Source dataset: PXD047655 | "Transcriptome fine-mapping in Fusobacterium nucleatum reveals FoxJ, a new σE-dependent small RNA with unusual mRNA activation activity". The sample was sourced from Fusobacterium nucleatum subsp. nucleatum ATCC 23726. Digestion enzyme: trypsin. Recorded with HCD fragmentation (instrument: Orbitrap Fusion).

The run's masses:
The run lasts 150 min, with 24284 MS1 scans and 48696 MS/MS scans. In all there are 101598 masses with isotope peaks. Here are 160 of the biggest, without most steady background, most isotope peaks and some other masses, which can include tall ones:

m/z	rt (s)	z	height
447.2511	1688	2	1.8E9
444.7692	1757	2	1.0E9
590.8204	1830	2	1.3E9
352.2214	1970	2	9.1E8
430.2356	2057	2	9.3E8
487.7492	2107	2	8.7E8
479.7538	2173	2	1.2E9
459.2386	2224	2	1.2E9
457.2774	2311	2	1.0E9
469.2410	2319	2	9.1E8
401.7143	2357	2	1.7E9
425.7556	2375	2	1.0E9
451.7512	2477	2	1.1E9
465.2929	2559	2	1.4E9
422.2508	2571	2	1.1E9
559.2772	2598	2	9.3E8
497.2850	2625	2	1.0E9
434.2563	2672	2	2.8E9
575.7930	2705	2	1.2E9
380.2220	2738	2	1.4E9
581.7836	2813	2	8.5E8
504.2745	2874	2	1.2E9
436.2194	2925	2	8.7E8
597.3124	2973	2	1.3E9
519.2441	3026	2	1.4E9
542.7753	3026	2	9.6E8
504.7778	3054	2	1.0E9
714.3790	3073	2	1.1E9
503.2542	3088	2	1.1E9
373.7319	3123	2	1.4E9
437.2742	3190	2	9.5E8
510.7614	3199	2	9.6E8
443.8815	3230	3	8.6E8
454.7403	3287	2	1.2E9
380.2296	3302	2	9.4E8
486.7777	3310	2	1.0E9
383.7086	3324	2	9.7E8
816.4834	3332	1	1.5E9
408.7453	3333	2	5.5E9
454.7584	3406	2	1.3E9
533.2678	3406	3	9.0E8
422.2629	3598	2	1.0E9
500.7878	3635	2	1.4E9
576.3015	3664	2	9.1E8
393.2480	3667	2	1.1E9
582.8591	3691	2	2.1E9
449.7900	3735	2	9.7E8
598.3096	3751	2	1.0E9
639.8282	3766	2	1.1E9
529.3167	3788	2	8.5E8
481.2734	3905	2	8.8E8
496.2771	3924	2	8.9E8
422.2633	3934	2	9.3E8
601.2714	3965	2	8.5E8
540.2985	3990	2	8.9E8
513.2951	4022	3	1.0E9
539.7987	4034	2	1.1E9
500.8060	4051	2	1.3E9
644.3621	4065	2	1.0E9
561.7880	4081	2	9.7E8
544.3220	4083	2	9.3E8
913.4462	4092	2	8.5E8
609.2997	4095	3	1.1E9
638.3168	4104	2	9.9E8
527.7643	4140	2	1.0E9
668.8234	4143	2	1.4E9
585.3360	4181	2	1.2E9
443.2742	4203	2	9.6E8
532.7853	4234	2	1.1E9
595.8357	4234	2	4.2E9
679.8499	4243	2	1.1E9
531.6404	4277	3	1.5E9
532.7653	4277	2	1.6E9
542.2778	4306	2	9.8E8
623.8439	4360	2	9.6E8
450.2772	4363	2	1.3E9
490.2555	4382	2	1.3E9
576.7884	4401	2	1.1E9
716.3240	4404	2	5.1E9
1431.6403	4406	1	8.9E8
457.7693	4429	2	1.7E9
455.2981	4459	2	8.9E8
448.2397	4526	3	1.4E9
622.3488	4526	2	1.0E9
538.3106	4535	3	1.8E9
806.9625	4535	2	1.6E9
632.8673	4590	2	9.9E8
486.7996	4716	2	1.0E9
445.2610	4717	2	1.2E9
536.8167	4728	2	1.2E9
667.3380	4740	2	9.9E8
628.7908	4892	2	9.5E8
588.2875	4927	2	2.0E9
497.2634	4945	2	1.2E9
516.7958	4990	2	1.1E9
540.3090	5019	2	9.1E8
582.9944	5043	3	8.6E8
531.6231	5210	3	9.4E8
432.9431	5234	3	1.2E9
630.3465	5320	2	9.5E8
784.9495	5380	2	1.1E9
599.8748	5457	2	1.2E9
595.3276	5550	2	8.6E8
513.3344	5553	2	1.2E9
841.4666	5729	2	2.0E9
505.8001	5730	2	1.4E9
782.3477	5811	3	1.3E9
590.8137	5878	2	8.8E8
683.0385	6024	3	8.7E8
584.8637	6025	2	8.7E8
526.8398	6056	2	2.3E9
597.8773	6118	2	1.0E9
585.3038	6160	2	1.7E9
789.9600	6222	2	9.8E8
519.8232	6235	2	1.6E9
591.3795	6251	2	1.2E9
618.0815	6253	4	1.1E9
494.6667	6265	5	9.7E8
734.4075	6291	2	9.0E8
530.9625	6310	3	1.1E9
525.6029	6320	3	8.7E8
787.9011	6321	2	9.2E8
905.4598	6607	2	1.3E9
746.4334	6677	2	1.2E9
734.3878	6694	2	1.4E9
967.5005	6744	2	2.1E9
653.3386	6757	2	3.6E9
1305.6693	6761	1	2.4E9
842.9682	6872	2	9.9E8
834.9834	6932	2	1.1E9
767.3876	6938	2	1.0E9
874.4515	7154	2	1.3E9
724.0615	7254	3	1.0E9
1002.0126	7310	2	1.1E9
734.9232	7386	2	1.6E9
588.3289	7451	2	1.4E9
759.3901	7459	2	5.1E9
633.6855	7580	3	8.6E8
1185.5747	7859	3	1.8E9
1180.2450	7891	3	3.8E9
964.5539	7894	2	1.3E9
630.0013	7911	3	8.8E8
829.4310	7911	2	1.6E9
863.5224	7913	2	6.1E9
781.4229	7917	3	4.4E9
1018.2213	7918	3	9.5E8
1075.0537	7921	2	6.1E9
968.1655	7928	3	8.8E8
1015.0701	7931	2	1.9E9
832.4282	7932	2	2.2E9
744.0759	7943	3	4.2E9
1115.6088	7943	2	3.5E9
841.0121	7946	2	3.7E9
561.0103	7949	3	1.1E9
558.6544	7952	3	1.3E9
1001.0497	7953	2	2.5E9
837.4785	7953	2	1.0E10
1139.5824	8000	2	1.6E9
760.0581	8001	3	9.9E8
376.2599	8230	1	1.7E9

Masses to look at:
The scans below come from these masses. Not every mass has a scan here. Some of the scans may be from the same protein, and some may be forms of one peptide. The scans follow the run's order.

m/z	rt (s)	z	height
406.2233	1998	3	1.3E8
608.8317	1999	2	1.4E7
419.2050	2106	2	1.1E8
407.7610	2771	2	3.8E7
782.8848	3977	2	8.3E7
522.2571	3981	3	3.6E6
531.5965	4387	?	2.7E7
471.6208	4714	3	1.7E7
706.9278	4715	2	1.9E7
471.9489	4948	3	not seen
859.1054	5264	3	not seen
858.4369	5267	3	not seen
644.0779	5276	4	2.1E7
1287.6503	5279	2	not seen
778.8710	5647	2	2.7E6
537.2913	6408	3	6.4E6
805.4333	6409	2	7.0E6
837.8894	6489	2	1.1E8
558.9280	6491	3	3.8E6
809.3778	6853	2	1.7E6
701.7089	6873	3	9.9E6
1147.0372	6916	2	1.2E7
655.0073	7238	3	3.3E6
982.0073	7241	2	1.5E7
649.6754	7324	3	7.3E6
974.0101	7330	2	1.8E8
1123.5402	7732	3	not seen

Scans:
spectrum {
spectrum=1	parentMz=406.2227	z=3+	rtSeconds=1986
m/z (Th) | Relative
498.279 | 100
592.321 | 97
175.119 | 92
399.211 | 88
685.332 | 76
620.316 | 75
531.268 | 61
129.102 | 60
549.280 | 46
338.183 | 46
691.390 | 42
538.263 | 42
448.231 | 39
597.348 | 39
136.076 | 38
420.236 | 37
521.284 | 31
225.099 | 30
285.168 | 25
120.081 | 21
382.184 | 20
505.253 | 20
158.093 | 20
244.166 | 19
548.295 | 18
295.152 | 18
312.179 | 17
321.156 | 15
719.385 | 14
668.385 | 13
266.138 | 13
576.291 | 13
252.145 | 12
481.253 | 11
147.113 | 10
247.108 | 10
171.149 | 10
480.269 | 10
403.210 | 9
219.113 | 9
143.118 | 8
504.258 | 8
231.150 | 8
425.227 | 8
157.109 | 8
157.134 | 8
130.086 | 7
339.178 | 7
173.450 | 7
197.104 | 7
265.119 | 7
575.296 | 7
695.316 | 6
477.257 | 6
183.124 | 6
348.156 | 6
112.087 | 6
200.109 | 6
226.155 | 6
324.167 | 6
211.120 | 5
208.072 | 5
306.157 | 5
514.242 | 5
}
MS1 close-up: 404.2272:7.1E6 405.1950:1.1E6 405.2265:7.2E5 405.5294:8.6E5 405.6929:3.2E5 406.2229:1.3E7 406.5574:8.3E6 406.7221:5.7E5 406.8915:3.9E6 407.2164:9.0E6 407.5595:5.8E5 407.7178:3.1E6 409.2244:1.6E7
Annotated peaks:
y1 +R 175.119
y2 +H 312.179
y3 +S 399.211
y3 2+ 200.109
y4 +V 498.279
y5 +V 597.348
y6 +A 668.385
b3 +RAG 285.168
b4 +Y 448.231
b5 +T 549.280
b6 +A 620.316
b7 +V 719.385
y1-H2O 157.109
y1-NH3 158.093
y2-NH3 295.152
y3-NH3 382.184
y4-H2O 480.269
y4-NH3 481.253
b2-NH3 211.120
b5-H2O 531.268
b5-H2O 2+ 266.138
a4 420.236
a5 521.284
a6 592.321
a7 691.390
int. SH-CO 197.104
int. SH 225.099
int. YT-H2O 247.108
int. YT 265.119
int. VSH-H2O 306.157
int. VSH 324.167
imm R-NH3 112.087
imm Y 136.076
Plausible peptides:
1. RAGYTAVVSHR (prob. 0.99)
Source protein: Enolase (eno, Q8RI55)

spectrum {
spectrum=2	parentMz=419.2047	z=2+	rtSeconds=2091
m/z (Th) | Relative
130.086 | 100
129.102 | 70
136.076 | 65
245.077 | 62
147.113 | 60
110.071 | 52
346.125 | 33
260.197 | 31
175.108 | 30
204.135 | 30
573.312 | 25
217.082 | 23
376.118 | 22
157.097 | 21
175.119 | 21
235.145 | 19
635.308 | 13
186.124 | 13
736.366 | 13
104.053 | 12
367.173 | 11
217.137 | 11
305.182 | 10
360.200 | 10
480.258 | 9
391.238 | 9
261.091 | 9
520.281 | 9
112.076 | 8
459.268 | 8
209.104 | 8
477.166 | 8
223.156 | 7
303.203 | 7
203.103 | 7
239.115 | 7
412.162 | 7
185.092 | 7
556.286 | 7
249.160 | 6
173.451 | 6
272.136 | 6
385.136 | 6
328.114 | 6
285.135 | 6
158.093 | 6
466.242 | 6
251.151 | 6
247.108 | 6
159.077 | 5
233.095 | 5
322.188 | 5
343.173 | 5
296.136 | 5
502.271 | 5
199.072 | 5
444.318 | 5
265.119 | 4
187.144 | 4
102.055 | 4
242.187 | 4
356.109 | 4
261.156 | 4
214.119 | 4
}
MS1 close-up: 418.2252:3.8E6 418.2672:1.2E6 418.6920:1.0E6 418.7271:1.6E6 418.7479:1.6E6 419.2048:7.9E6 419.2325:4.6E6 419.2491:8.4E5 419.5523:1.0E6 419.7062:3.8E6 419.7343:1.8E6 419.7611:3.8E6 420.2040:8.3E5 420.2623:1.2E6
Annotated peaks:
y1 +K 147.113
y2 +I 260.197
y3 +M 391.238
y4 +E 520.281
y5 +D 635.308
b2 +TT 203.103
y1-H2O 129.102
y1-NH3 130.086
y2-H2O 242.187
y4-H2O 502.271
b2-H2O 185.092
a2 175.108
int. TDE-H2O 328.114
int. TDE 346.125
int. DEM 376.118
int. TDEM 477.166
imm E 102.055
imm M 104.053
Plausible peptides:
1. TTDEMIK (prob. 0.50)
2. TTDEMLK (prob. 0.50)
Source protein: Enolase (eno, Q8RI55)

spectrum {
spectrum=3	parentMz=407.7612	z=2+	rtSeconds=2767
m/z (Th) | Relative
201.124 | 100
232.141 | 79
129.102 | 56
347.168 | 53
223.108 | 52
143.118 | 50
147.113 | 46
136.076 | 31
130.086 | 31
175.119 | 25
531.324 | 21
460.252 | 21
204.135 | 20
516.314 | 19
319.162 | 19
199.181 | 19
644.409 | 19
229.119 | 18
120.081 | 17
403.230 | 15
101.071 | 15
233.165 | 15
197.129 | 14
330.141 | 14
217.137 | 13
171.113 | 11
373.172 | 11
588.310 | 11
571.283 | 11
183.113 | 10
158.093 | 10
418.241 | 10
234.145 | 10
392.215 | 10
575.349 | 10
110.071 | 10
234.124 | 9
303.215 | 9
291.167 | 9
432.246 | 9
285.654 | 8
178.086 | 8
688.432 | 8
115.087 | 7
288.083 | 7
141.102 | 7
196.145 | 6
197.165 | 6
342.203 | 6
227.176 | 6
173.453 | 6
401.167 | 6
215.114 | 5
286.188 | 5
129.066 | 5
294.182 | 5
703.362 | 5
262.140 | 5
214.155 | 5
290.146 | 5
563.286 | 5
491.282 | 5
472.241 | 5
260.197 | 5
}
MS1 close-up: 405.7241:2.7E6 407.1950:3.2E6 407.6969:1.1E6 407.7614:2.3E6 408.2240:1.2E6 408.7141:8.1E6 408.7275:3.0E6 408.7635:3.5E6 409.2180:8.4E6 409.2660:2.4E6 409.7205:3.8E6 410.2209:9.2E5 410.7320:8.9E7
Annotated peaks:
y1 +R 175.119
y2 +G 232.141
y3 +D 347.168
y4 +L 460.252
y1-NH3 158.093
y2-NH3 215.114
y3-NH3 330.141
Plausible peptides:
1. KLILDGR (prob. 0.90)
Source protein: ABC transporter ATP-binding protein (PSR69_08765, A0AAX3M9U9)

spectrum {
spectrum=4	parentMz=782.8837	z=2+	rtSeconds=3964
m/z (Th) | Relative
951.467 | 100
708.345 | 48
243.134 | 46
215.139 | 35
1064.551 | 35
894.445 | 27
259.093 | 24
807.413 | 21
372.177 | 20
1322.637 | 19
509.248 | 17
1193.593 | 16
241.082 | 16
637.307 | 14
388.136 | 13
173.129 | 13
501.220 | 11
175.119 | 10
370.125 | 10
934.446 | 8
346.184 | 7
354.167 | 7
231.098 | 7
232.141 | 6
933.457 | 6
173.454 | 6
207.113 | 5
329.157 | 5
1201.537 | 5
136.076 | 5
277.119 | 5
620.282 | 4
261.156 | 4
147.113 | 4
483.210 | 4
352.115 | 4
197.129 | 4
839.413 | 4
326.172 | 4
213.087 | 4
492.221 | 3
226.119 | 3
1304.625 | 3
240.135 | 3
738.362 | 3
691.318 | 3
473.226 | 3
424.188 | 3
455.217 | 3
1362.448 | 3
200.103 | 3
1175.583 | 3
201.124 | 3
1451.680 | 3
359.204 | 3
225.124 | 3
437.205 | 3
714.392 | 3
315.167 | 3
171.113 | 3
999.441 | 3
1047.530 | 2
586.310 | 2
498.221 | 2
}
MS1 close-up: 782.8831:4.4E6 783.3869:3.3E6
Annotated peaks:
y1 +R 175.119
y2 +G 232.141
y3 +N 346.184
y4 +Y 509.248
y5 +Q 637.307
y6 +A 708.345
y7 +V 807.413
y8 +S 894.445
y9 +G 951.467
y10 +L 1064.551
y11 +E 1193.593
y12 +E 1322.637
y13 +E 1451.680
b2 +IE 243.134
b3 +E 372.177
b4 +E 501.220
y3-NH3 329.157
y4-NH3 492.221
y5-NH3 620.282
y6-NH3 691.318
y9-H2O 933.457
y9-NH3 934.446
y10-NH3 1047.530
y11-H2O 1175.583
y12-H2O 1304.625
b2-H2O 225.124
b3-H2O 354.167
b4-H2O 483.210
b8-H2O 839.413
a2 215.139
a4 473.226
int. LG 171.113
int. AQ 200.103
int. EE-CO 231.098
int. EE-H2O 241.082
int. EE 259.093
int. GSVA 315.167
int. EEE-H2O 370.125
int. EEE 388.136
imm Y 136.076
Plausible peptides:
1. IEEELGSVAQYNGR (prob. 0.99)
Source protein: Enolase (eno, Q8RI55)

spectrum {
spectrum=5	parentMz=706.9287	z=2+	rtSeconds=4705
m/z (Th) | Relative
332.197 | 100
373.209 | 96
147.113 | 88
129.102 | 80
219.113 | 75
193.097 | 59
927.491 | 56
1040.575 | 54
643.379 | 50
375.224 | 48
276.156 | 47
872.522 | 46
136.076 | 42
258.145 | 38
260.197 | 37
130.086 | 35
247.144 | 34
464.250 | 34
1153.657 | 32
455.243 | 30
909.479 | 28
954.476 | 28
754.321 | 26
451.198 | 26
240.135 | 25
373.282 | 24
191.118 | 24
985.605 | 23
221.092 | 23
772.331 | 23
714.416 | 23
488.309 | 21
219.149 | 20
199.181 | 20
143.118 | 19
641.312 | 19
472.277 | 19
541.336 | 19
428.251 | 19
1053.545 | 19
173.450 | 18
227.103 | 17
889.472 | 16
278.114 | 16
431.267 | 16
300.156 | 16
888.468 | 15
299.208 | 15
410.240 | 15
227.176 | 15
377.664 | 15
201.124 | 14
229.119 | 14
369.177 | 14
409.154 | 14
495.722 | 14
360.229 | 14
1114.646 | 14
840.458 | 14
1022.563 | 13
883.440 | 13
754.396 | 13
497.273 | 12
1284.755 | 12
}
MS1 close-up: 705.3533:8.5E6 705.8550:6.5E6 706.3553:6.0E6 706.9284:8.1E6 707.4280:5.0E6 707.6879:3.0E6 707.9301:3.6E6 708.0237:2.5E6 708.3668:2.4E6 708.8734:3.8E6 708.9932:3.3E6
Annotated peaks:
y1 +K 147.113
y2 +I 260.197
y3 +L 373.282
y9 872.522
y10 +L 985.605
y11 +E 1114.646
y13 +GI 1284.755
b3 +KGI 299.208
b4 +E 428.251
b5 +L 541.336
b9 840.458
b10 +S 927.491
b10 2+ 464.250
b11 +I 1040.575
b12 +L 1153.657
y1-H2O 129.102
y1-NH3 130.086
b4-H2O 410.240
b10-H2O 909.479
b10-H2O 2+ 455.243
b11-H2O 1022.563
int. GIE 300.156
Plausible peptides:
1. KGIELGAGNSILIK (prob. 0.99)
Source protein: Enolase (eno, Q8RI55)
Likely co-fragmented peptide: VFIVAEISANHGR/2 at m/z 706.89, with b2 247.144, b3 360.229, y6 641.312, y7 754.396, y8 883.440, y9 954.476, y10 1053.545

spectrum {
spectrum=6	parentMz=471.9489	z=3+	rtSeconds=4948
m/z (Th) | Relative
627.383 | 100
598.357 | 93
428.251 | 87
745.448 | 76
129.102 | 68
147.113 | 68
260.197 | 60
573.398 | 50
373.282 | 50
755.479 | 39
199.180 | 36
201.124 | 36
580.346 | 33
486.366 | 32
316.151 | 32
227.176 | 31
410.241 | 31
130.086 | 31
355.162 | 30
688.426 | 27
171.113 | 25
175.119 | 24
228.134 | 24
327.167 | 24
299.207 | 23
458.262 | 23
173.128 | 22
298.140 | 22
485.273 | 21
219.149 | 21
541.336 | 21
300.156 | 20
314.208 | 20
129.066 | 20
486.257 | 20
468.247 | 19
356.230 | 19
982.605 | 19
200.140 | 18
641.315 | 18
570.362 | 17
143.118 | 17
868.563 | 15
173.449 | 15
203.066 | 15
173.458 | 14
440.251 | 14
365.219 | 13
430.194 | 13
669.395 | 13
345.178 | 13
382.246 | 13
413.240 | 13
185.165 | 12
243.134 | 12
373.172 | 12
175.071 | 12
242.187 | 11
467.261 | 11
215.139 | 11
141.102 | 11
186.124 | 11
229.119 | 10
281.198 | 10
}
Relative to scan 5, this peptide measures about 0.98 Da heavier. The peaks in common include that scan's b3, b4, b5, y1, y2 and y3.
Annotated peaks:
y1 +K 147.113
y2 +I 260.197
y3 +L 373.282
y4 +I 486.366
y5 +S 573.398
y6 +N(deam) 688.426
y7 +G 745.448
b2 +KG 186.124
b3 +I 299.207
b4 +E 428.251
b5 +L 541.336
b6 +G 598.357
b7 +A 669.395
y1-H2O 129.102
y1-NH3 130.086
y2-H2O 242.187
b3-H2O 281.198
b3-H2O 2+ 141.102
b4-H2O 410.241
b6-H2O 580.346
a6 570.362
int. GA 129.066
int. GI-CO 143.118
int. GI 171.113
int. SI-CO 173.128
int. N(deam)S-CO 175.071
int. IL-CO 199.180
int. SI 201.124
int. N(deam)S 203.066
int. IE-CO 215.139
int. IL 227.176
int. IE 243.134
int. N(deam)SI-H2O 298.140
int. GIE 300.156
int. SIL 314.208
int. N(deam)SI 316.151
int. GN(deam)SI 373.172
int. GIEL 413.240
Plausible peptides:
1. KGIELGAGN(deam)SILIK (prob. 0.99)
Source protein: Enolase (eno, Q8RI55)

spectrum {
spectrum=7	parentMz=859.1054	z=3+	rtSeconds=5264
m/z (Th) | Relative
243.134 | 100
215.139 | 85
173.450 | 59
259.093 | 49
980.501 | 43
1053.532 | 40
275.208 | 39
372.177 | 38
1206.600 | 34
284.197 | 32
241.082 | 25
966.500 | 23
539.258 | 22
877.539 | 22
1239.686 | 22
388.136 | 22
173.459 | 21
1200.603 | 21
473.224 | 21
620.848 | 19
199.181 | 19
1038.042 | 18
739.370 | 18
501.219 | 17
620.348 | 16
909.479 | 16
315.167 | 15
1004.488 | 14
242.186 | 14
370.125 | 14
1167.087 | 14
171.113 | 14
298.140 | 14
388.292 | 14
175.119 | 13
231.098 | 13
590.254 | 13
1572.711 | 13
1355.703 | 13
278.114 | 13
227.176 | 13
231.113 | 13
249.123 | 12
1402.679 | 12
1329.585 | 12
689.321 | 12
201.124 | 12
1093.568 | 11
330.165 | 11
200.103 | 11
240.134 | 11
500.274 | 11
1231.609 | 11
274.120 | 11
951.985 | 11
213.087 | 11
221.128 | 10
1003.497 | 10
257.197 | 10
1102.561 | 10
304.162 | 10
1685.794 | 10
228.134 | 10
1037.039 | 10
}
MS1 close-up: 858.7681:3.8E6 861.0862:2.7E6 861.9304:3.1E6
Annotated peaks:
y2 +KK 275.208
y3 +I 388.292
y10 1239.686
y10 2+ 620.348
y16 2+ 951.985
y17 2+ +G 980.501
y18 2+ +L 1037.039
b2 +IE 243.134
b3 +E 372.177
b4 +E 501.219
y2-H2O 257.197
a2 215.139
a4 473.224
int. GSVA 315.167
int. EEE-H2O 370.125
int. EEE 388.136
y10 2+ iso1 620.848
Plausible peptides:
1. IEEELGSVAQYN(deam)GRDVFYNIKK isolated at M+2 (prob. 0.80)
Source protein: Enolase (eno, Q8RI55), if the peptide is right

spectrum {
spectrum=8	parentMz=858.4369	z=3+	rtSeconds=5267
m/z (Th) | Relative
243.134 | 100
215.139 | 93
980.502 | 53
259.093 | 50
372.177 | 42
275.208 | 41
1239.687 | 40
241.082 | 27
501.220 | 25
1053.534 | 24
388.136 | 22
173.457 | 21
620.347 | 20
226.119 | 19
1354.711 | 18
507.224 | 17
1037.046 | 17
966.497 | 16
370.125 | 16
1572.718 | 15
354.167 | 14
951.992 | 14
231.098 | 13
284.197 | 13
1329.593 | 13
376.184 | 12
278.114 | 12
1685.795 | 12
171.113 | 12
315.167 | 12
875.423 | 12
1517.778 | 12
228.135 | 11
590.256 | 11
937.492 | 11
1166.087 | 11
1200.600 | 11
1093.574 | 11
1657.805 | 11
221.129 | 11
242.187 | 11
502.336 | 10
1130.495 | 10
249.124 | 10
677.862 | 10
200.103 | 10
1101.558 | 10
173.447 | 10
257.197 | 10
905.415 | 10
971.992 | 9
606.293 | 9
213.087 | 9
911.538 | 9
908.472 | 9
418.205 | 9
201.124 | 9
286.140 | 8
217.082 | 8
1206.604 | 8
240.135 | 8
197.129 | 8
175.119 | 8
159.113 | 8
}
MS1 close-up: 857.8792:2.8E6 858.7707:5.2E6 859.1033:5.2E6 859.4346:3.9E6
Compared with scan 4, this peptide measures about 1008.54 Da heavier. Recurring here: that scan's b2, b3 and b4. Shifted by that mass: that scan's y3 to 1354.711 (y11 here), y4 to 1517.778 (y12 here).
Annotated peaks:
y2 +KK 275.208
y4 +NI 502.336
y7 +VFY 911.538
y10 +GRD 1239.687
y10 2+ 620.347
y11 +N(deam) 1354.711
y11 2+ 677.862
y12 +Y 1517.778
y15 2+ +VAQ 908.472
y16 2+ +S 951.992
y17 2+ +G 980.502
y18 2+ +L 1037.046
y19 2+ +E 1101.558
y20 2+ +E 1166.087
b2 +IE 243.134
b3 +E 372.177
b4 +E 501.220
y2-H2O 257.197
y17-NH3 2+ 971.992
b3-H2O 354.167
a2 215.139
int. LG 171.113
int. AQ 200.103
int. NI 228.135
int. EE-CO 231.098
int. EE-H2O 241.082
int. IK 242.187
int. EE 259.093
int. YN 278.114
int. GSVA 315.167
int. EEE-H2O 370.125
int. EEE 388.136
Plausible peptides:
1. IEEELGSVAQYN(deam)GRDVFYNIKK (prob. 0.99)
Source protein: Enolase (eno, Q8RI55)

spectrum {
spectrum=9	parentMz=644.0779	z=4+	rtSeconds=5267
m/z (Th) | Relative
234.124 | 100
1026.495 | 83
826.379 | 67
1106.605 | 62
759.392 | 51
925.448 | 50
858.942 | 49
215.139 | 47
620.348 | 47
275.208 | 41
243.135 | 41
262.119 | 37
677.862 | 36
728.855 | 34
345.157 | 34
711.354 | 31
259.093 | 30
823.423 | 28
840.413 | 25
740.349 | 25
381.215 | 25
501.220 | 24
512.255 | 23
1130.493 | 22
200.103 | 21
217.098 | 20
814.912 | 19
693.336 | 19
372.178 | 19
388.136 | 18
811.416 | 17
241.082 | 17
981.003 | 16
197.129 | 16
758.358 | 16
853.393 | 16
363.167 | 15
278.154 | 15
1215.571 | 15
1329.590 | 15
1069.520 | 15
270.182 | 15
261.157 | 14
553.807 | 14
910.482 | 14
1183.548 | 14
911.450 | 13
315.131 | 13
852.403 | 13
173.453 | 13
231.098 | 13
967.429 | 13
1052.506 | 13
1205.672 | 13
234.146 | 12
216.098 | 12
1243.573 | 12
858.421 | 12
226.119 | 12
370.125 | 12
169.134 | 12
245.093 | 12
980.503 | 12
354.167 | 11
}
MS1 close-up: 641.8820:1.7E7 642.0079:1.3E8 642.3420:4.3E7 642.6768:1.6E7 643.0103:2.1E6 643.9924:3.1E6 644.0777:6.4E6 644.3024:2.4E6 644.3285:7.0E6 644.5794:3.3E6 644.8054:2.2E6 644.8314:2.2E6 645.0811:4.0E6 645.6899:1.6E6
The same neutral mass as scan 8, in a different charge state and at about the same time. The peaks in common include scan 8's b2, b3, b4, y2, y10 2+, y11 2+ and y17 2+.
Annotated peaks:
y2 +KK 275.208
y10 2+ 620.348
y11 2+ +N(deam) 677.862
y12 2+ +Y 759.392
y13 2+ +Q 823.423
y14 2+ +A 858.942
y17 2+ +GSV 980.503
b2 +IE 243.135
b3 +E 372.178
b4 +E 501.220
b7 +LGS 758.358
y13-NH3 2+ 814.912
b3-H2O 354.167
b7-H2O 740.349
a2 215.139
int. AQY 363.167
int. EEE-H2O 370.125
int. EEE 388.136
y17 2+ iso1 981.003
Plausible peptides:
1. IEEELGSVAQYN(deam)GRDVFYNIKK (prob. 0.98)
Source protein: Enolase (eno, Q8RI55)

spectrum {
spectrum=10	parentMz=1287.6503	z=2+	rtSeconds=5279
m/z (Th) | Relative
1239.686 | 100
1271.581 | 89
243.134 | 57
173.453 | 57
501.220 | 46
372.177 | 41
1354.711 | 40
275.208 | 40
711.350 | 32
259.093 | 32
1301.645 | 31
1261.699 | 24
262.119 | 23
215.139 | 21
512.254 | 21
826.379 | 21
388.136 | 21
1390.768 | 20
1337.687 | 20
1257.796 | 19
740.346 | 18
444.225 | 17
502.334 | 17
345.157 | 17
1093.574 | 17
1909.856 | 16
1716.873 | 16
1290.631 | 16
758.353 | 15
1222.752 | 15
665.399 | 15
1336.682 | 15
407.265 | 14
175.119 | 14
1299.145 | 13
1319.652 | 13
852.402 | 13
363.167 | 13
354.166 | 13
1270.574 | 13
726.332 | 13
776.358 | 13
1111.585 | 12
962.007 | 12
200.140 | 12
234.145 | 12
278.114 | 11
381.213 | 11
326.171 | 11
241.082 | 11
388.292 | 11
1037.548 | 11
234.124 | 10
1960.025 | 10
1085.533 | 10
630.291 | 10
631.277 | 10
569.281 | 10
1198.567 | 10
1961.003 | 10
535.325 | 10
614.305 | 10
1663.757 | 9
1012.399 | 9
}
Annotated peaks:
y2 +KK 275.208
y3 +I 388.292
y4 +N 502.334
y5 +Y 665.399
y10 1239.686
y11 +N(deam) 1354.711
y14 +AQY 1716.873
b2 +IE 243.134
b3 +E 372.177
b4 +E 501.220
b5 +L 614.305
b7 +GS 758.353
y11-NH3 1337.687
b3-H2O 354.166
b7-H2O 740.346
a2 215.139
int. AQY 363.167
int. EEE 388.136
Plausible peptides:
1. IEEELGSVAQYN(deam)GRDVFYNIKK isolated at M+1 (prob. 0.90)
Source protein: Enolase (eno, Q8RI55)

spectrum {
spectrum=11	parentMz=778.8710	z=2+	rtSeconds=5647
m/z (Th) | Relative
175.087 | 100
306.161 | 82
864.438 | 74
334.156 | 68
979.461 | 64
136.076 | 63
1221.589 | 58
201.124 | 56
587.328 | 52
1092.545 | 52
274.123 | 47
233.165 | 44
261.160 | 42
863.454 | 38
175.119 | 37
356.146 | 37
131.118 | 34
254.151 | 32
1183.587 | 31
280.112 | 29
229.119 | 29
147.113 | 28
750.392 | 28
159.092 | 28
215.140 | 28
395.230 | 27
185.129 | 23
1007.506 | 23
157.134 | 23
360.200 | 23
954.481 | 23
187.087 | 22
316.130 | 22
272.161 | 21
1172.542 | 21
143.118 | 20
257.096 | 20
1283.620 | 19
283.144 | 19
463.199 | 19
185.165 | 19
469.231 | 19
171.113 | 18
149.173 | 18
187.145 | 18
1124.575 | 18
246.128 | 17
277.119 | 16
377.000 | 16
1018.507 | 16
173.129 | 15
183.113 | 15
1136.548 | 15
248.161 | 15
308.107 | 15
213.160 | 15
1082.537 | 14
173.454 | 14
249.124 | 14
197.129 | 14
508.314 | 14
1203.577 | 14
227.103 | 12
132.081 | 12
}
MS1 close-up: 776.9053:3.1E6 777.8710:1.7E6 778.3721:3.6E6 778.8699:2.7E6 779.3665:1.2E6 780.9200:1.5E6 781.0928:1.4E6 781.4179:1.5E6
Annotated peaks:
y1 +K 147.113
y2 +T 248.161
y3 +F 395.230
y4 +I 508.314
y7 +PEE 863.454
y9 +GS 1007.506
y10 +E 1136.548
y11 +F 1283.620
b2 +IC(cam) 274.123
a2 246.128
Plausible peptides:
1. IC(cam)FEGSPEEIFTK (prob. 0.90)
Source protein: ABC transporter, ATP-binding protein (HMPREF0397_1558, D5REC3)
Likely co-fragmented peptide: FWEIDNYGGIGQR/2 at m/z 777.87, with y1 175.119, b2 334.156, y3 360.200, b3 463.199, y6 587.328, y7 750.392, y8 864.438, y9 979.461, y10 1092.545, y11 1221.589

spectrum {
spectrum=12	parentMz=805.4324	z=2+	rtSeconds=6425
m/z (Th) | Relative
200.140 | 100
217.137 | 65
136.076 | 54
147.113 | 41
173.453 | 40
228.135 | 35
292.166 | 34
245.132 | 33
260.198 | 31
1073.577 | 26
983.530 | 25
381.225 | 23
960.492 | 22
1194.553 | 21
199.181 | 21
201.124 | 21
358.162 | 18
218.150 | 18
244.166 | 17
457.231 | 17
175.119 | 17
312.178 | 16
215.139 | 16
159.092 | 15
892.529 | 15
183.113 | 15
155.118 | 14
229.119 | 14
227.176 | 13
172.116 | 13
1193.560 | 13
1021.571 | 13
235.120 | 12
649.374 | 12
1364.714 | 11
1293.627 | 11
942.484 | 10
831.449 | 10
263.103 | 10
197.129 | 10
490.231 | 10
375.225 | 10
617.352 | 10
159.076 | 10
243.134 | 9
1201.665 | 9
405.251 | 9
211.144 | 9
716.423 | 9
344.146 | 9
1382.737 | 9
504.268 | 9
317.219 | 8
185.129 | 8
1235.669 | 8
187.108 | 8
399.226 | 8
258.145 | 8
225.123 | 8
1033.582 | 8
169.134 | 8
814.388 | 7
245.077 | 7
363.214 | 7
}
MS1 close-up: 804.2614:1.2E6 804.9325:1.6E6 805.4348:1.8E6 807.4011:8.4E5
Annotated peaks:
y1 +K 147.113
y2 +P 244.166
y3 +H 381.225
y8 892.529
y9 +E 1021.571
y11 +DV 1235.669
y12 +F 1382.737
b2 +NI 228.135
b4 +FD 490.231
y3-H2O 363.214
y12-H2O 1364.714
a2 200.140
int. DVE 344.146
int. ADVL 399.226
Plausible peptides:
1. NIFDVEADVLIHPK (prob. 0.95)
Source protein: ABC transporter, ATP-binding protein (HMPREF0397_1558, D5REC3)
Likely co-fragmented peptide: MIYKIEDVLEDIK/2 at m/z 804.93, with b2 245.132, y2 260.198, y3 375.225, y4 504.268, y5 617.352, b5 649.374, y6 716.423, y7 831.449, y8 960.492, y9 1073.577, y10 1201.665

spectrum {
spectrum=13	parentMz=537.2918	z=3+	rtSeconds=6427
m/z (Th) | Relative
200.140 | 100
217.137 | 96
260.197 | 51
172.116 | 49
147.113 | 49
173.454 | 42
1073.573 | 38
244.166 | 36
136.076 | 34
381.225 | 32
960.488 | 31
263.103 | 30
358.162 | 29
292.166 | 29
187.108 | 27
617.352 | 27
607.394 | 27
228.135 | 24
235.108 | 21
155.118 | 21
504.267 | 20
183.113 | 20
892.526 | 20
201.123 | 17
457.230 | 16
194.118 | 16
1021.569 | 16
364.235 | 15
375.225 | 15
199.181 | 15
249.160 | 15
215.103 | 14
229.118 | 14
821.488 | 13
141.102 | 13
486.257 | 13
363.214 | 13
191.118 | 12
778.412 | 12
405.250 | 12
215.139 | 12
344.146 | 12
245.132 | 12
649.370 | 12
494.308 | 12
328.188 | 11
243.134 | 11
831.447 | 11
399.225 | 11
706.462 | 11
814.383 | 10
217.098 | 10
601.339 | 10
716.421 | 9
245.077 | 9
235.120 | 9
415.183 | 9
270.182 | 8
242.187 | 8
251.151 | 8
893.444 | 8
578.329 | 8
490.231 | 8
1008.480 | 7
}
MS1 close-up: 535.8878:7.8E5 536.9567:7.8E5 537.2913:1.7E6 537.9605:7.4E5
The same neutral mass as scan 12, at another charge and at about the same time. Recurring here: that scan's b2, b4, y1, y2, y3, y8 and y9.
Annotated peaks:
y1 +K 147.113
y2 +P 244.166
y3 +H 381.225
y3 2+ 191.118
y4 +I 494.308
y5 +L 607.394
y6 +V 706.462
y7 +D 821.488
y8 +A 892.526
y9 +E 1021.569
b2 +NI 228.135
b4 +FD 490.231
y3-H2O 363.214
a2 200.140
int. DVL 328.188
int. DVE 344.146
int. LIH 364.235
int. ADVL 399.225
int. DVEA 415.183
Plausible peptides:
1. NIFDVEADVLIHPK (prob. 0.99)
Source protein: ABC transporter, ATP-binding protein (HMPREF0397_1558, D5REC3)
Likely co-fragmented peptide: MIYKIEDVLEDIK/3 at m/z 536.95, with b2 245.132, y2 260.197, y3 375.225, y4 504.267, y5 617.352, b5 649.370, y6 716.421, y7 831.447, b7 893.444, y8 960.488, y9 1073.573

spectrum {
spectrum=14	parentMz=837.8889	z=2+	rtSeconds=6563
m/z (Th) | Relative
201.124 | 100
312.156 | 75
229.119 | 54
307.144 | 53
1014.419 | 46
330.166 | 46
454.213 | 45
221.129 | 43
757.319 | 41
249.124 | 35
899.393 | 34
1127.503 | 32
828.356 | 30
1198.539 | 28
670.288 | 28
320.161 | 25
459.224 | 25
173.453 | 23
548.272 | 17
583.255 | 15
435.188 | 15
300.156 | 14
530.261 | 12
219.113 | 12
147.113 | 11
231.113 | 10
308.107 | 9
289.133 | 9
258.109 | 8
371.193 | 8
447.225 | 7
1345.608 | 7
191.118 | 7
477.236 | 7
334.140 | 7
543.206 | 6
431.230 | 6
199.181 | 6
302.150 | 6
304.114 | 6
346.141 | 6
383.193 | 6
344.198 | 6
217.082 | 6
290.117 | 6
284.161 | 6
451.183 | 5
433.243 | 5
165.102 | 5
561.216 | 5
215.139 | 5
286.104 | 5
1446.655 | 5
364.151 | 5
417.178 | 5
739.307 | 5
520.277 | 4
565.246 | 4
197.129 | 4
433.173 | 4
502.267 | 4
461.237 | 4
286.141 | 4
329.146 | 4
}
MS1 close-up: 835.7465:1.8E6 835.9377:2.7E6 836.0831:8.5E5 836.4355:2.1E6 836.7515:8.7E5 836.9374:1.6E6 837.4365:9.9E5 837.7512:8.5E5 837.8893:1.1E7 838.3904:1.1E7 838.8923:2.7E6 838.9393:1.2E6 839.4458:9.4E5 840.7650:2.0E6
Annotated peaks:
y1 +K 147.113
y2 +C(cam) 307.144
y3 +F 454.213
y4 +E 583.255
y5 +S 670.288
y6 +S 757.319
y7 +A 828.356
y8 +A 899.393
y9 +D 1014.419
y10 +L 1127.503
y11 +A 1198.539
y12 +F 1345.608
y13 +T 1446.655
b2 +DI 229.119
b3 +T 330.166
b4 +F 477.236
b5 +A 548.272
y2-H2O 289.133
y2-NH3 290.117
y4-H2O 565.246
y6-H2O 739.307
b3-H2O 312.156
b4-H2O 459.224
b5-H2O 530.261
a2 201.124
a5 520.277
int. FA-CO 191.118
int. IT-H2O 197.129
int. IT 215.139
int. SE 217.082
int. FA 219.113
int. TF-CO 221.129
int. TF-H2O 231.113
int. TF 249.124
int. DAA 258.109
int. SSE-H2O 286.104
int. ALD 300.156
int. TFA-H2O 302.150
int. SSE 304.114
int. FC(cam) 308.107
int. TFA 320.161
int. SEF-H2O 346.141
int. SEF 364.151
int. ALDA 371.193
int. ITFA 433.243
int. FALD 447.225
int. SSEF 451.183
Plausible peptides:
1. DITFALDAASSEFC(cam)K (prob. 0.99)
Source protein: Enolase (eno, Q8RI55)

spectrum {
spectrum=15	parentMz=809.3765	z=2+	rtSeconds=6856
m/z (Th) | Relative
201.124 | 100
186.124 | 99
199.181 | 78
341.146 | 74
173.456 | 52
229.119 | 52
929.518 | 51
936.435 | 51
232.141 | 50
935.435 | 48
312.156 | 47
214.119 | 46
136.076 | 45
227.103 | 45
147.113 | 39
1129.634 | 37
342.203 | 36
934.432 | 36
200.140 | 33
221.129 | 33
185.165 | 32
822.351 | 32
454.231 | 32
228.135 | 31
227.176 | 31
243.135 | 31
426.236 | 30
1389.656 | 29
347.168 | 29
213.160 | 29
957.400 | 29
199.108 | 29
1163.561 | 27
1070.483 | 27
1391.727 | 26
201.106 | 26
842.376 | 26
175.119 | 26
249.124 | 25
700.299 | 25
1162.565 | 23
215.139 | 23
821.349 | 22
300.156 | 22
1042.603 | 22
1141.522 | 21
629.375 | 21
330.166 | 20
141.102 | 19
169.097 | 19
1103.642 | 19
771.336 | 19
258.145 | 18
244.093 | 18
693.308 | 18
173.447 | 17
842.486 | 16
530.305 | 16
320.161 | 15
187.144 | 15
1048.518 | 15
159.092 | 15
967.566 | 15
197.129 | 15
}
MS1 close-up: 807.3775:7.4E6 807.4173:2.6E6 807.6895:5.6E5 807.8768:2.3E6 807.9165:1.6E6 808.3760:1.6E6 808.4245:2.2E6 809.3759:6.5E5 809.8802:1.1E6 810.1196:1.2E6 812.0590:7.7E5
Against scan 14, the neutral mass is about 57.02 Da lighter. The peaks in common include that scan's b2, b3 and y1. Moved by the same mass: scan 14's y6 to 700.299, y7 to 771.336, y8 to 842.376, y9 to 957.400, y10 to 1070.483.
Annotated peaks:
y1 +K 147.113
y6 700.299
y7 +A 771.336
y8 +A 842.376
y9 +D 957.400
y10 +L 1070.483
y11 +A 1141.522
b2 +DI 229.119
b3 +T 330.166
b3-H2O 312.156
a2 201.124
int. ALD 300.156
int. TFA 320.161
Plausible peptides:
1. DITFALDAASSEFCK (prob. 0.99)
Source protein: Enolase (eno, Q8RI55)

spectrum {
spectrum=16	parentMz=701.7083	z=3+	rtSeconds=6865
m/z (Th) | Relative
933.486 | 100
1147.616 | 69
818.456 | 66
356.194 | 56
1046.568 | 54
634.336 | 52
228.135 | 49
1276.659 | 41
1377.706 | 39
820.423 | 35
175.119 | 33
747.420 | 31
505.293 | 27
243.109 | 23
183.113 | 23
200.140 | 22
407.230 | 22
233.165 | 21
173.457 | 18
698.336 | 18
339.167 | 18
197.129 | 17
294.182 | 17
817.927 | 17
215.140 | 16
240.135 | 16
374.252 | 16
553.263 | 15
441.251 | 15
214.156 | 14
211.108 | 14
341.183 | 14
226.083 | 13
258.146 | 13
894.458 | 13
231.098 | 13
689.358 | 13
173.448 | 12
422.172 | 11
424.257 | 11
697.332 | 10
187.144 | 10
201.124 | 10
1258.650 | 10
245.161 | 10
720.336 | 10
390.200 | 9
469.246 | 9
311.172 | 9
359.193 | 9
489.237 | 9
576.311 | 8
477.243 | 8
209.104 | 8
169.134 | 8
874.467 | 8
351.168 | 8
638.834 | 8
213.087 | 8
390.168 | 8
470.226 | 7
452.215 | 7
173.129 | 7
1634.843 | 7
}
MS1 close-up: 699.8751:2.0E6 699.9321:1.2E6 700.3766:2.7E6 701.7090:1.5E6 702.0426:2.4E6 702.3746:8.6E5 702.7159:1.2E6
Annotated peaks:
y1 +R 175.119
y3 +AK 374.252
y4 +M 505.293
y5 +E 634.336
y6 +I 747.420
y7 +A 818.456
y8 +D 933.486
y9 +L 1046.568
y10 +T 1147.616
y11 +E 1276.659
y11 2+ 638.834
y12 +T 1377.706
y12 2+ 689.358
y15 +GSL 1634.843
y15 2+ 817.927
y16 2+ +I 874.467
b2 +LN 228.135
b3 +Q 356.194
y11-H2O 1258.650
b2-NH3 211.108
b3-NH3 339.167
a2 200.140
int. SL-CO 173.129
int. SL-H2O 183.113
int. LT-CO 187.144
int. LT-H2O 197.129
int. SL 201.124
int. TE-H2O 213.087
int. LT 215.140
int. TE 231.098
int. IGS-H2O 240.135
int. NQ 243.109
int. IGS 258.146
int. GSLT 359.193
Plausible peptides:
1. LNQIGSLTETLDAIEMAKR (prob. 0.99)
Source protein: Enolase (eno, Q8RI55)

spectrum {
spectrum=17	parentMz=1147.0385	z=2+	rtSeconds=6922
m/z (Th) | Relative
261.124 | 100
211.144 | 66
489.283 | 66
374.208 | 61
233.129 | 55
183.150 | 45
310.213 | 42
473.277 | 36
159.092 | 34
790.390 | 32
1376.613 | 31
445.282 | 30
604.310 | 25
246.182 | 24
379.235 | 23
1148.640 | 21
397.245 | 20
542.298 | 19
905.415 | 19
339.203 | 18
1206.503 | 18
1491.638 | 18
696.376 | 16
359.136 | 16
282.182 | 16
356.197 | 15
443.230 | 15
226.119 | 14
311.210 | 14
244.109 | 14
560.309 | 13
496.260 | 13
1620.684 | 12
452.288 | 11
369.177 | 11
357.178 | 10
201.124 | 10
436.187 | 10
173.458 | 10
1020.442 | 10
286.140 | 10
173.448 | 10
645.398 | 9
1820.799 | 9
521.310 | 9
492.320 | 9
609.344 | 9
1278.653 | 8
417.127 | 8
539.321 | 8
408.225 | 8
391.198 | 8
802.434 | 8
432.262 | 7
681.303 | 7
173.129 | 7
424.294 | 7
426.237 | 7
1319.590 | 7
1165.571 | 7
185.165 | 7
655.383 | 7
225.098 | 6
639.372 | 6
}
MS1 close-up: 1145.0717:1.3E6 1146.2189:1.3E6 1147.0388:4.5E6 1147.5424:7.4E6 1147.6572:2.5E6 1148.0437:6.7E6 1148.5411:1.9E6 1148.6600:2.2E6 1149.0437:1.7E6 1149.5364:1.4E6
Annotated peaks:
y2 +VK 246.182
y3 +W 432.262
y4 +G 489.283
y5 +D 604.310
y6 +W 790.390
y7 +D 905.415
y8 +D 1020.442
y10 +GE 1206.503
y11 +L 1319.590
y12 +G 1376.613
y13 +D 1491.638
y14 +E 1620.684
y16 +SI 1820.799
b2 +YP 261.124
b3 +I 374.208
b4 +V 473.277
b5 +S 560.309
b7 +IE 802.434
b3-H2O 356.197
b5-H2O 542.298
b6-H2O 655.383
a2 233.129
a4 445.282
int. SI-CO 173.129
int. PI-CO 183.150
int. SI 201.124
int. PI 211.144
int. GW 244.109
int. DGL 286.140
int. PIV 310.213
int. GLGE 357.178
int. WDG 359.136
int. PIVS 397.245
int. GEDD 417.127
int. PIVSIE 639.372
imm W 159.092
Plausible peptides:
1. YPIVSIEDGLGEDDWDGWVK (prob. 0.99)
Source protein: Enolase (eno, Q8RI55)

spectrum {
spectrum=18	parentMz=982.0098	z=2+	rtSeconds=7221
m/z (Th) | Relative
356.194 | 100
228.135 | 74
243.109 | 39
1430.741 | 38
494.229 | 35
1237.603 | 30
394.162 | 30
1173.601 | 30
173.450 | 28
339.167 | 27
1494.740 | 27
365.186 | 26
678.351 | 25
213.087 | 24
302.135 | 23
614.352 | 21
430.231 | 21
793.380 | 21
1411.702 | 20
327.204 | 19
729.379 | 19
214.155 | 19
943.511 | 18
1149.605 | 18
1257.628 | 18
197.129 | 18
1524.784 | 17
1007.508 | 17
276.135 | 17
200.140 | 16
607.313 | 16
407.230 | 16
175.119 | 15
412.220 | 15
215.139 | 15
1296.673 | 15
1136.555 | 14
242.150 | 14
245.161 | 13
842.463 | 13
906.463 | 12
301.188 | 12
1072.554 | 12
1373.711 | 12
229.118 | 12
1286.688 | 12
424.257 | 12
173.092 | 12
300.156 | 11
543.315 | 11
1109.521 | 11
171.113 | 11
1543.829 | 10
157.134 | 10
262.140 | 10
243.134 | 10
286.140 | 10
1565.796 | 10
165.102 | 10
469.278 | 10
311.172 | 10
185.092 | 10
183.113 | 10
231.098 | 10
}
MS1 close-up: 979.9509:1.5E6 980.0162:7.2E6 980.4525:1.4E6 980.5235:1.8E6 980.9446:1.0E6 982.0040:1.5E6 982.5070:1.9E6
Compared with scan 16, the neutral mass is about 140.10 Da lighter. Recurring here: that scan's b2 and b3. Moved by the same mass: scan 16's y4 to 365.186 (y3 here), y5 to 494.229 (y4 here), y6 to 607.313 (y5 here), y7 to 678.351 (y6 here), y8 to 793.380 (y7 here).
Annotated peaks:
y3 +M(ox)AK 365.186
y4 +E 494.229
y5 +I 607.313
y6 +A 678.351
y7 +D 793.380
y8 +L 906.463
y9 +T 1007.508
y10 +E 1136.555
y11 +T 1237.603
y14 +GSL 1494.740
b2 +LN 228.135
b3 +Q 356.194
b4 +I 469.278
y3-CH4SO 301.188
y4-CH4SO 430.231
y5-CH4SO 543.315
y6-CH4SO 614.352
y7-CH4SO 729.379
y8-CH4SO 842.463
y9-CH4SO 943.511
y10-CH4SO 1072.554
y11-CH4SO 1173.601
y12-CH4SO 1286.688
y13-CH4SO 1373.711
y14-CH4SO 1430.741
y15-CH4SO 1543.829
b3-NH3 339.167
a2 200.140
int. LDA 300.156
Plausible peptides:
1. LNQIGSLTETLDAIEM(ox)AK (prob. 0.99)
Source protein: Enolase (eno, Q8RI55)

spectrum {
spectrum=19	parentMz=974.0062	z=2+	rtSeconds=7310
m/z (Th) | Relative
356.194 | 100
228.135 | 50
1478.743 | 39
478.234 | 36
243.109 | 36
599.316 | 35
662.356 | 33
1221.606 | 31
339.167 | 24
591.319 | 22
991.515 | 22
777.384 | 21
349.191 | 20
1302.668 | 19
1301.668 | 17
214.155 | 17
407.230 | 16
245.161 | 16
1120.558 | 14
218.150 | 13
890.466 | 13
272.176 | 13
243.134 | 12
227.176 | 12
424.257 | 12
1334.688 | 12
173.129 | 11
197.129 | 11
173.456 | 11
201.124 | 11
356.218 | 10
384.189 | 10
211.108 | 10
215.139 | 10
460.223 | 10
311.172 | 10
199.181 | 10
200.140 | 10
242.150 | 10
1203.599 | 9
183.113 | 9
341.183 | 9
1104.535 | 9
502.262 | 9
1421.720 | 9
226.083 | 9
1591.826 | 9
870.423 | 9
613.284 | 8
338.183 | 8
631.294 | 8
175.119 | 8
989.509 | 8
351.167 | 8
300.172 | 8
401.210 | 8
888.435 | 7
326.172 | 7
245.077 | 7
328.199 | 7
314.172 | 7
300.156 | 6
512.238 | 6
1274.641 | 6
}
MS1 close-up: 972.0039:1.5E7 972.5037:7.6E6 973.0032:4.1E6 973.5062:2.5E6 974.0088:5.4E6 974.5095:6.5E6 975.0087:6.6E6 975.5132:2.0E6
Relative to scan 18, this peptide measures about 16.01 Da lighter. Shared peaks include scan 18's b2 and b3. Moved by the same mass: that scan's y4 to 478.234, y5 to 591.319, y6 to 662.356, y7 to 777.384, y8 to 890.466.
Annotated peaks:
y2 +AK 218.150
y3 +M 349.191
y4 +E 478.234
y5 +I 591.319
y6 +A 662.356
y7 +D 777.384
y8 +L 890.466
y9 +T 991.515
y10 +E 1120.558
y11 +T 1221.606
y12 +L 1334.688
y13 +S 1421.720
y14 +G 1478.743
y15 +I 1591.826
b2 +LN 228.135
b3 +Q 356.194
y2-NH3 201.124
y4-H2O 460.223
y11-H2O 1203.599
b2-NH3 211.108
b3-H2O 338.183
b3-NH3 339.167
a2 200.140
a3 328.199
int. LT-H2O 197.129
int. QI-CO 214.155
int. LT 215.139
int. QI 242.150
int. NQ 243.109
int. IE 243.134
int. LDA 300.156
int. AIE 314.172
Plausible peptides:
1. LNQIGSLTETLDAIEMAK (prob. 0.99)
Source protein: Enolase (eno, Q8RI55)

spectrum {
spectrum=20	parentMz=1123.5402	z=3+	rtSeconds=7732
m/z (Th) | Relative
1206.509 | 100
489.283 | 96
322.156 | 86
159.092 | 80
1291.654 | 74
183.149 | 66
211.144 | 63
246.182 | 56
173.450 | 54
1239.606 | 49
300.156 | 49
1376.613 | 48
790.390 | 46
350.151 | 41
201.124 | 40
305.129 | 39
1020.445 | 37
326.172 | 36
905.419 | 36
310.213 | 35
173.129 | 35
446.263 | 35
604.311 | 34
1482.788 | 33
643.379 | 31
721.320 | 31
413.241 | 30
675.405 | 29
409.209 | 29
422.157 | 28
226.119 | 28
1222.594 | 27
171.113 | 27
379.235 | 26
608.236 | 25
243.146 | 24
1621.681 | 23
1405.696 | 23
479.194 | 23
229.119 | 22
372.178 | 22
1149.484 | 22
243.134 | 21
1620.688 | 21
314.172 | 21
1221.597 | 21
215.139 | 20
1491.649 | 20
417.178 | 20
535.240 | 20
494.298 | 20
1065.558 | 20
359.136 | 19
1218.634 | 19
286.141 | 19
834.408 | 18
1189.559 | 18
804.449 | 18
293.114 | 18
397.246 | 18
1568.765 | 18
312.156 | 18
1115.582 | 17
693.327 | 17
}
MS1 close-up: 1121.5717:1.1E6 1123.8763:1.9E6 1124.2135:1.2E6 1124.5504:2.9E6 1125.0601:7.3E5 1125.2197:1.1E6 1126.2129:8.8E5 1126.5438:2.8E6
Compared with scan 17, the neutral mass is about 1075.54 Da heavier. Recurring here: that scan's y5, y6, y7, y8, y10, y12, y13 and y14.
Annotated peaks:
y2 +VK 246.182
y4 +GW 489.283
y5 +D 604.311
y6 +W 790.390
y7 +D 905.419
y8 +D 1020.445
y9 +E 1149.484
y10 +G 1206.509
y12 +GL 1376.613
y13 +D 1491.649
y14 +E 1620.688
b2 +WY 350.151
b3 +E 479.194
b4 +E 608.236
b5 +L 721.320
b6 +I 834.408
b9 +NKY 1239.606
b9-H2O 1221.597
a2 322.156
a5 693.327
int. SI-CO 173.129
int. PI-CO 183.149
int. SI 201.124
int. PI 211.144
int. EL-CO 215.139
int. EL 243.134
int. NK 243.146
int. DGL 286.141
int. YE 293.114
int. PIV 310.213
int. WDG 359.136
int. EEL 372.178
int. PIVS 397.246
int. YEE 422.157
int. YEEL 535.240
imm W 159.092
b9-H2O iso1 1222.594
y14 iso1 1621.681
Plausible peptides:
1. WYEELINKYPIVSIEDGLGEDDWDGWVK (prob. 0.99)
Source protein: Enolase (eno, Q8RI55)
Likely co-fragmented peptide: VAELVDEGTWYPLNTLYNPEDFETGTGIVK/3 at m/z 1124.22, with b2 171.113, b3 300.156, b4 413.241, y7 675.405, y8 804.449

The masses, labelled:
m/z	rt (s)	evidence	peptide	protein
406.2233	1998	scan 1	RAGYTAVVSHR	eno
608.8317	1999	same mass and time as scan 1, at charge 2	RAGYTAVVSHR	eno
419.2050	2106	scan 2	TTDEMIK (I or L uncertain)	eno
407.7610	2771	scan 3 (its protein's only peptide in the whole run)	KLILDGR	ABC transporter ATP-binding protein (A0AAX3M9U9) (rests on one peptide)
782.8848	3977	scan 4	IEEELGSVAQYNGR	eno
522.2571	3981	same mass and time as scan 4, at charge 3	IEEELGSVAQYNGR	eno
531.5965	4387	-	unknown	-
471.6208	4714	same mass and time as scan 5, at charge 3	KGIELGAGNSILIK	eno
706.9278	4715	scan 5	KGIELGAGNSILIK	eno
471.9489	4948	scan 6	KGIELGAGN(deam)SILIK	eno
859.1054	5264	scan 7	IEEELGSVAQYN(deam)GRDVFYNIKK isolated at M+2 (uncertain)	eno, if the peptide is right
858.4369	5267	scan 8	IEEELGSVAQYN(deam)GRDVFYNIKK	eno
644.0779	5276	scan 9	IEEELGSVAQYN(deam)GRDVFYNIKK	eno
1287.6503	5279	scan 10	IEEELGSVAQYN(deam)GRDVFYNIKK isolated at M+1	eno
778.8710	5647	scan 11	IC(cam)FEGSPEEIFTK	ABC transporter, ATP-binding protein (D5REC3)
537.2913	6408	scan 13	NIFDVEADVLIHPK	ABC transporter, ATP-binding protein (D5REC3)
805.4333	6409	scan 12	NIFDVEADVLIHPK	ABC transporter, ATP-binding protein (D5REC3)
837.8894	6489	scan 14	DITFALDAASSEFC(cam)K	eno
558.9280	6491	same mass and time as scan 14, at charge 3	DITFALDAASSEFC(cam)K	eno
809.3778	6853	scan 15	DITFALDAASSEFCK	eno
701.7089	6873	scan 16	LNQIGSLTETLDAIEMAKR	eno
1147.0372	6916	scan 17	YPIVSIEDGLGEDDWDGWVK	eno
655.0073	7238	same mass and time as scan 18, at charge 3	LNQIGSLTETLDAIEM(ox)AK	eno
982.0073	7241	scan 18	LNQIGSLTETLDAIEM(ox)AK	eno
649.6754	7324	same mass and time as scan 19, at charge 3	LNQIGSLTETLDAIEMAK	eno
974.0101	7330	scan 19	LNQIGSLTETLDAIEMAK	eno
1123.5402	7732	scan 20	WYEELINKYPIVSIEDGLGEDDWDGWVK	eno

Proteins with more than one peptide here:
- Scans 1, 2, 4, 5, 6, 8, 9, 10, 14, 15, 16, 17, 18, 19 and 20: 10 peptides of Enolase (eno, Q8RI55). These scans cover residues 237-251, 270-304, 330-372 and 413-434 of its 434 residues. Scan 7 may belong here too.
- Scans 11, 12 and 13: 2 peptides of ABC transporter, ATP-binding protein (HMPREF0397_1558, D5REC3). These scans cover residues 218-230 and 235-248 of its 256 residues.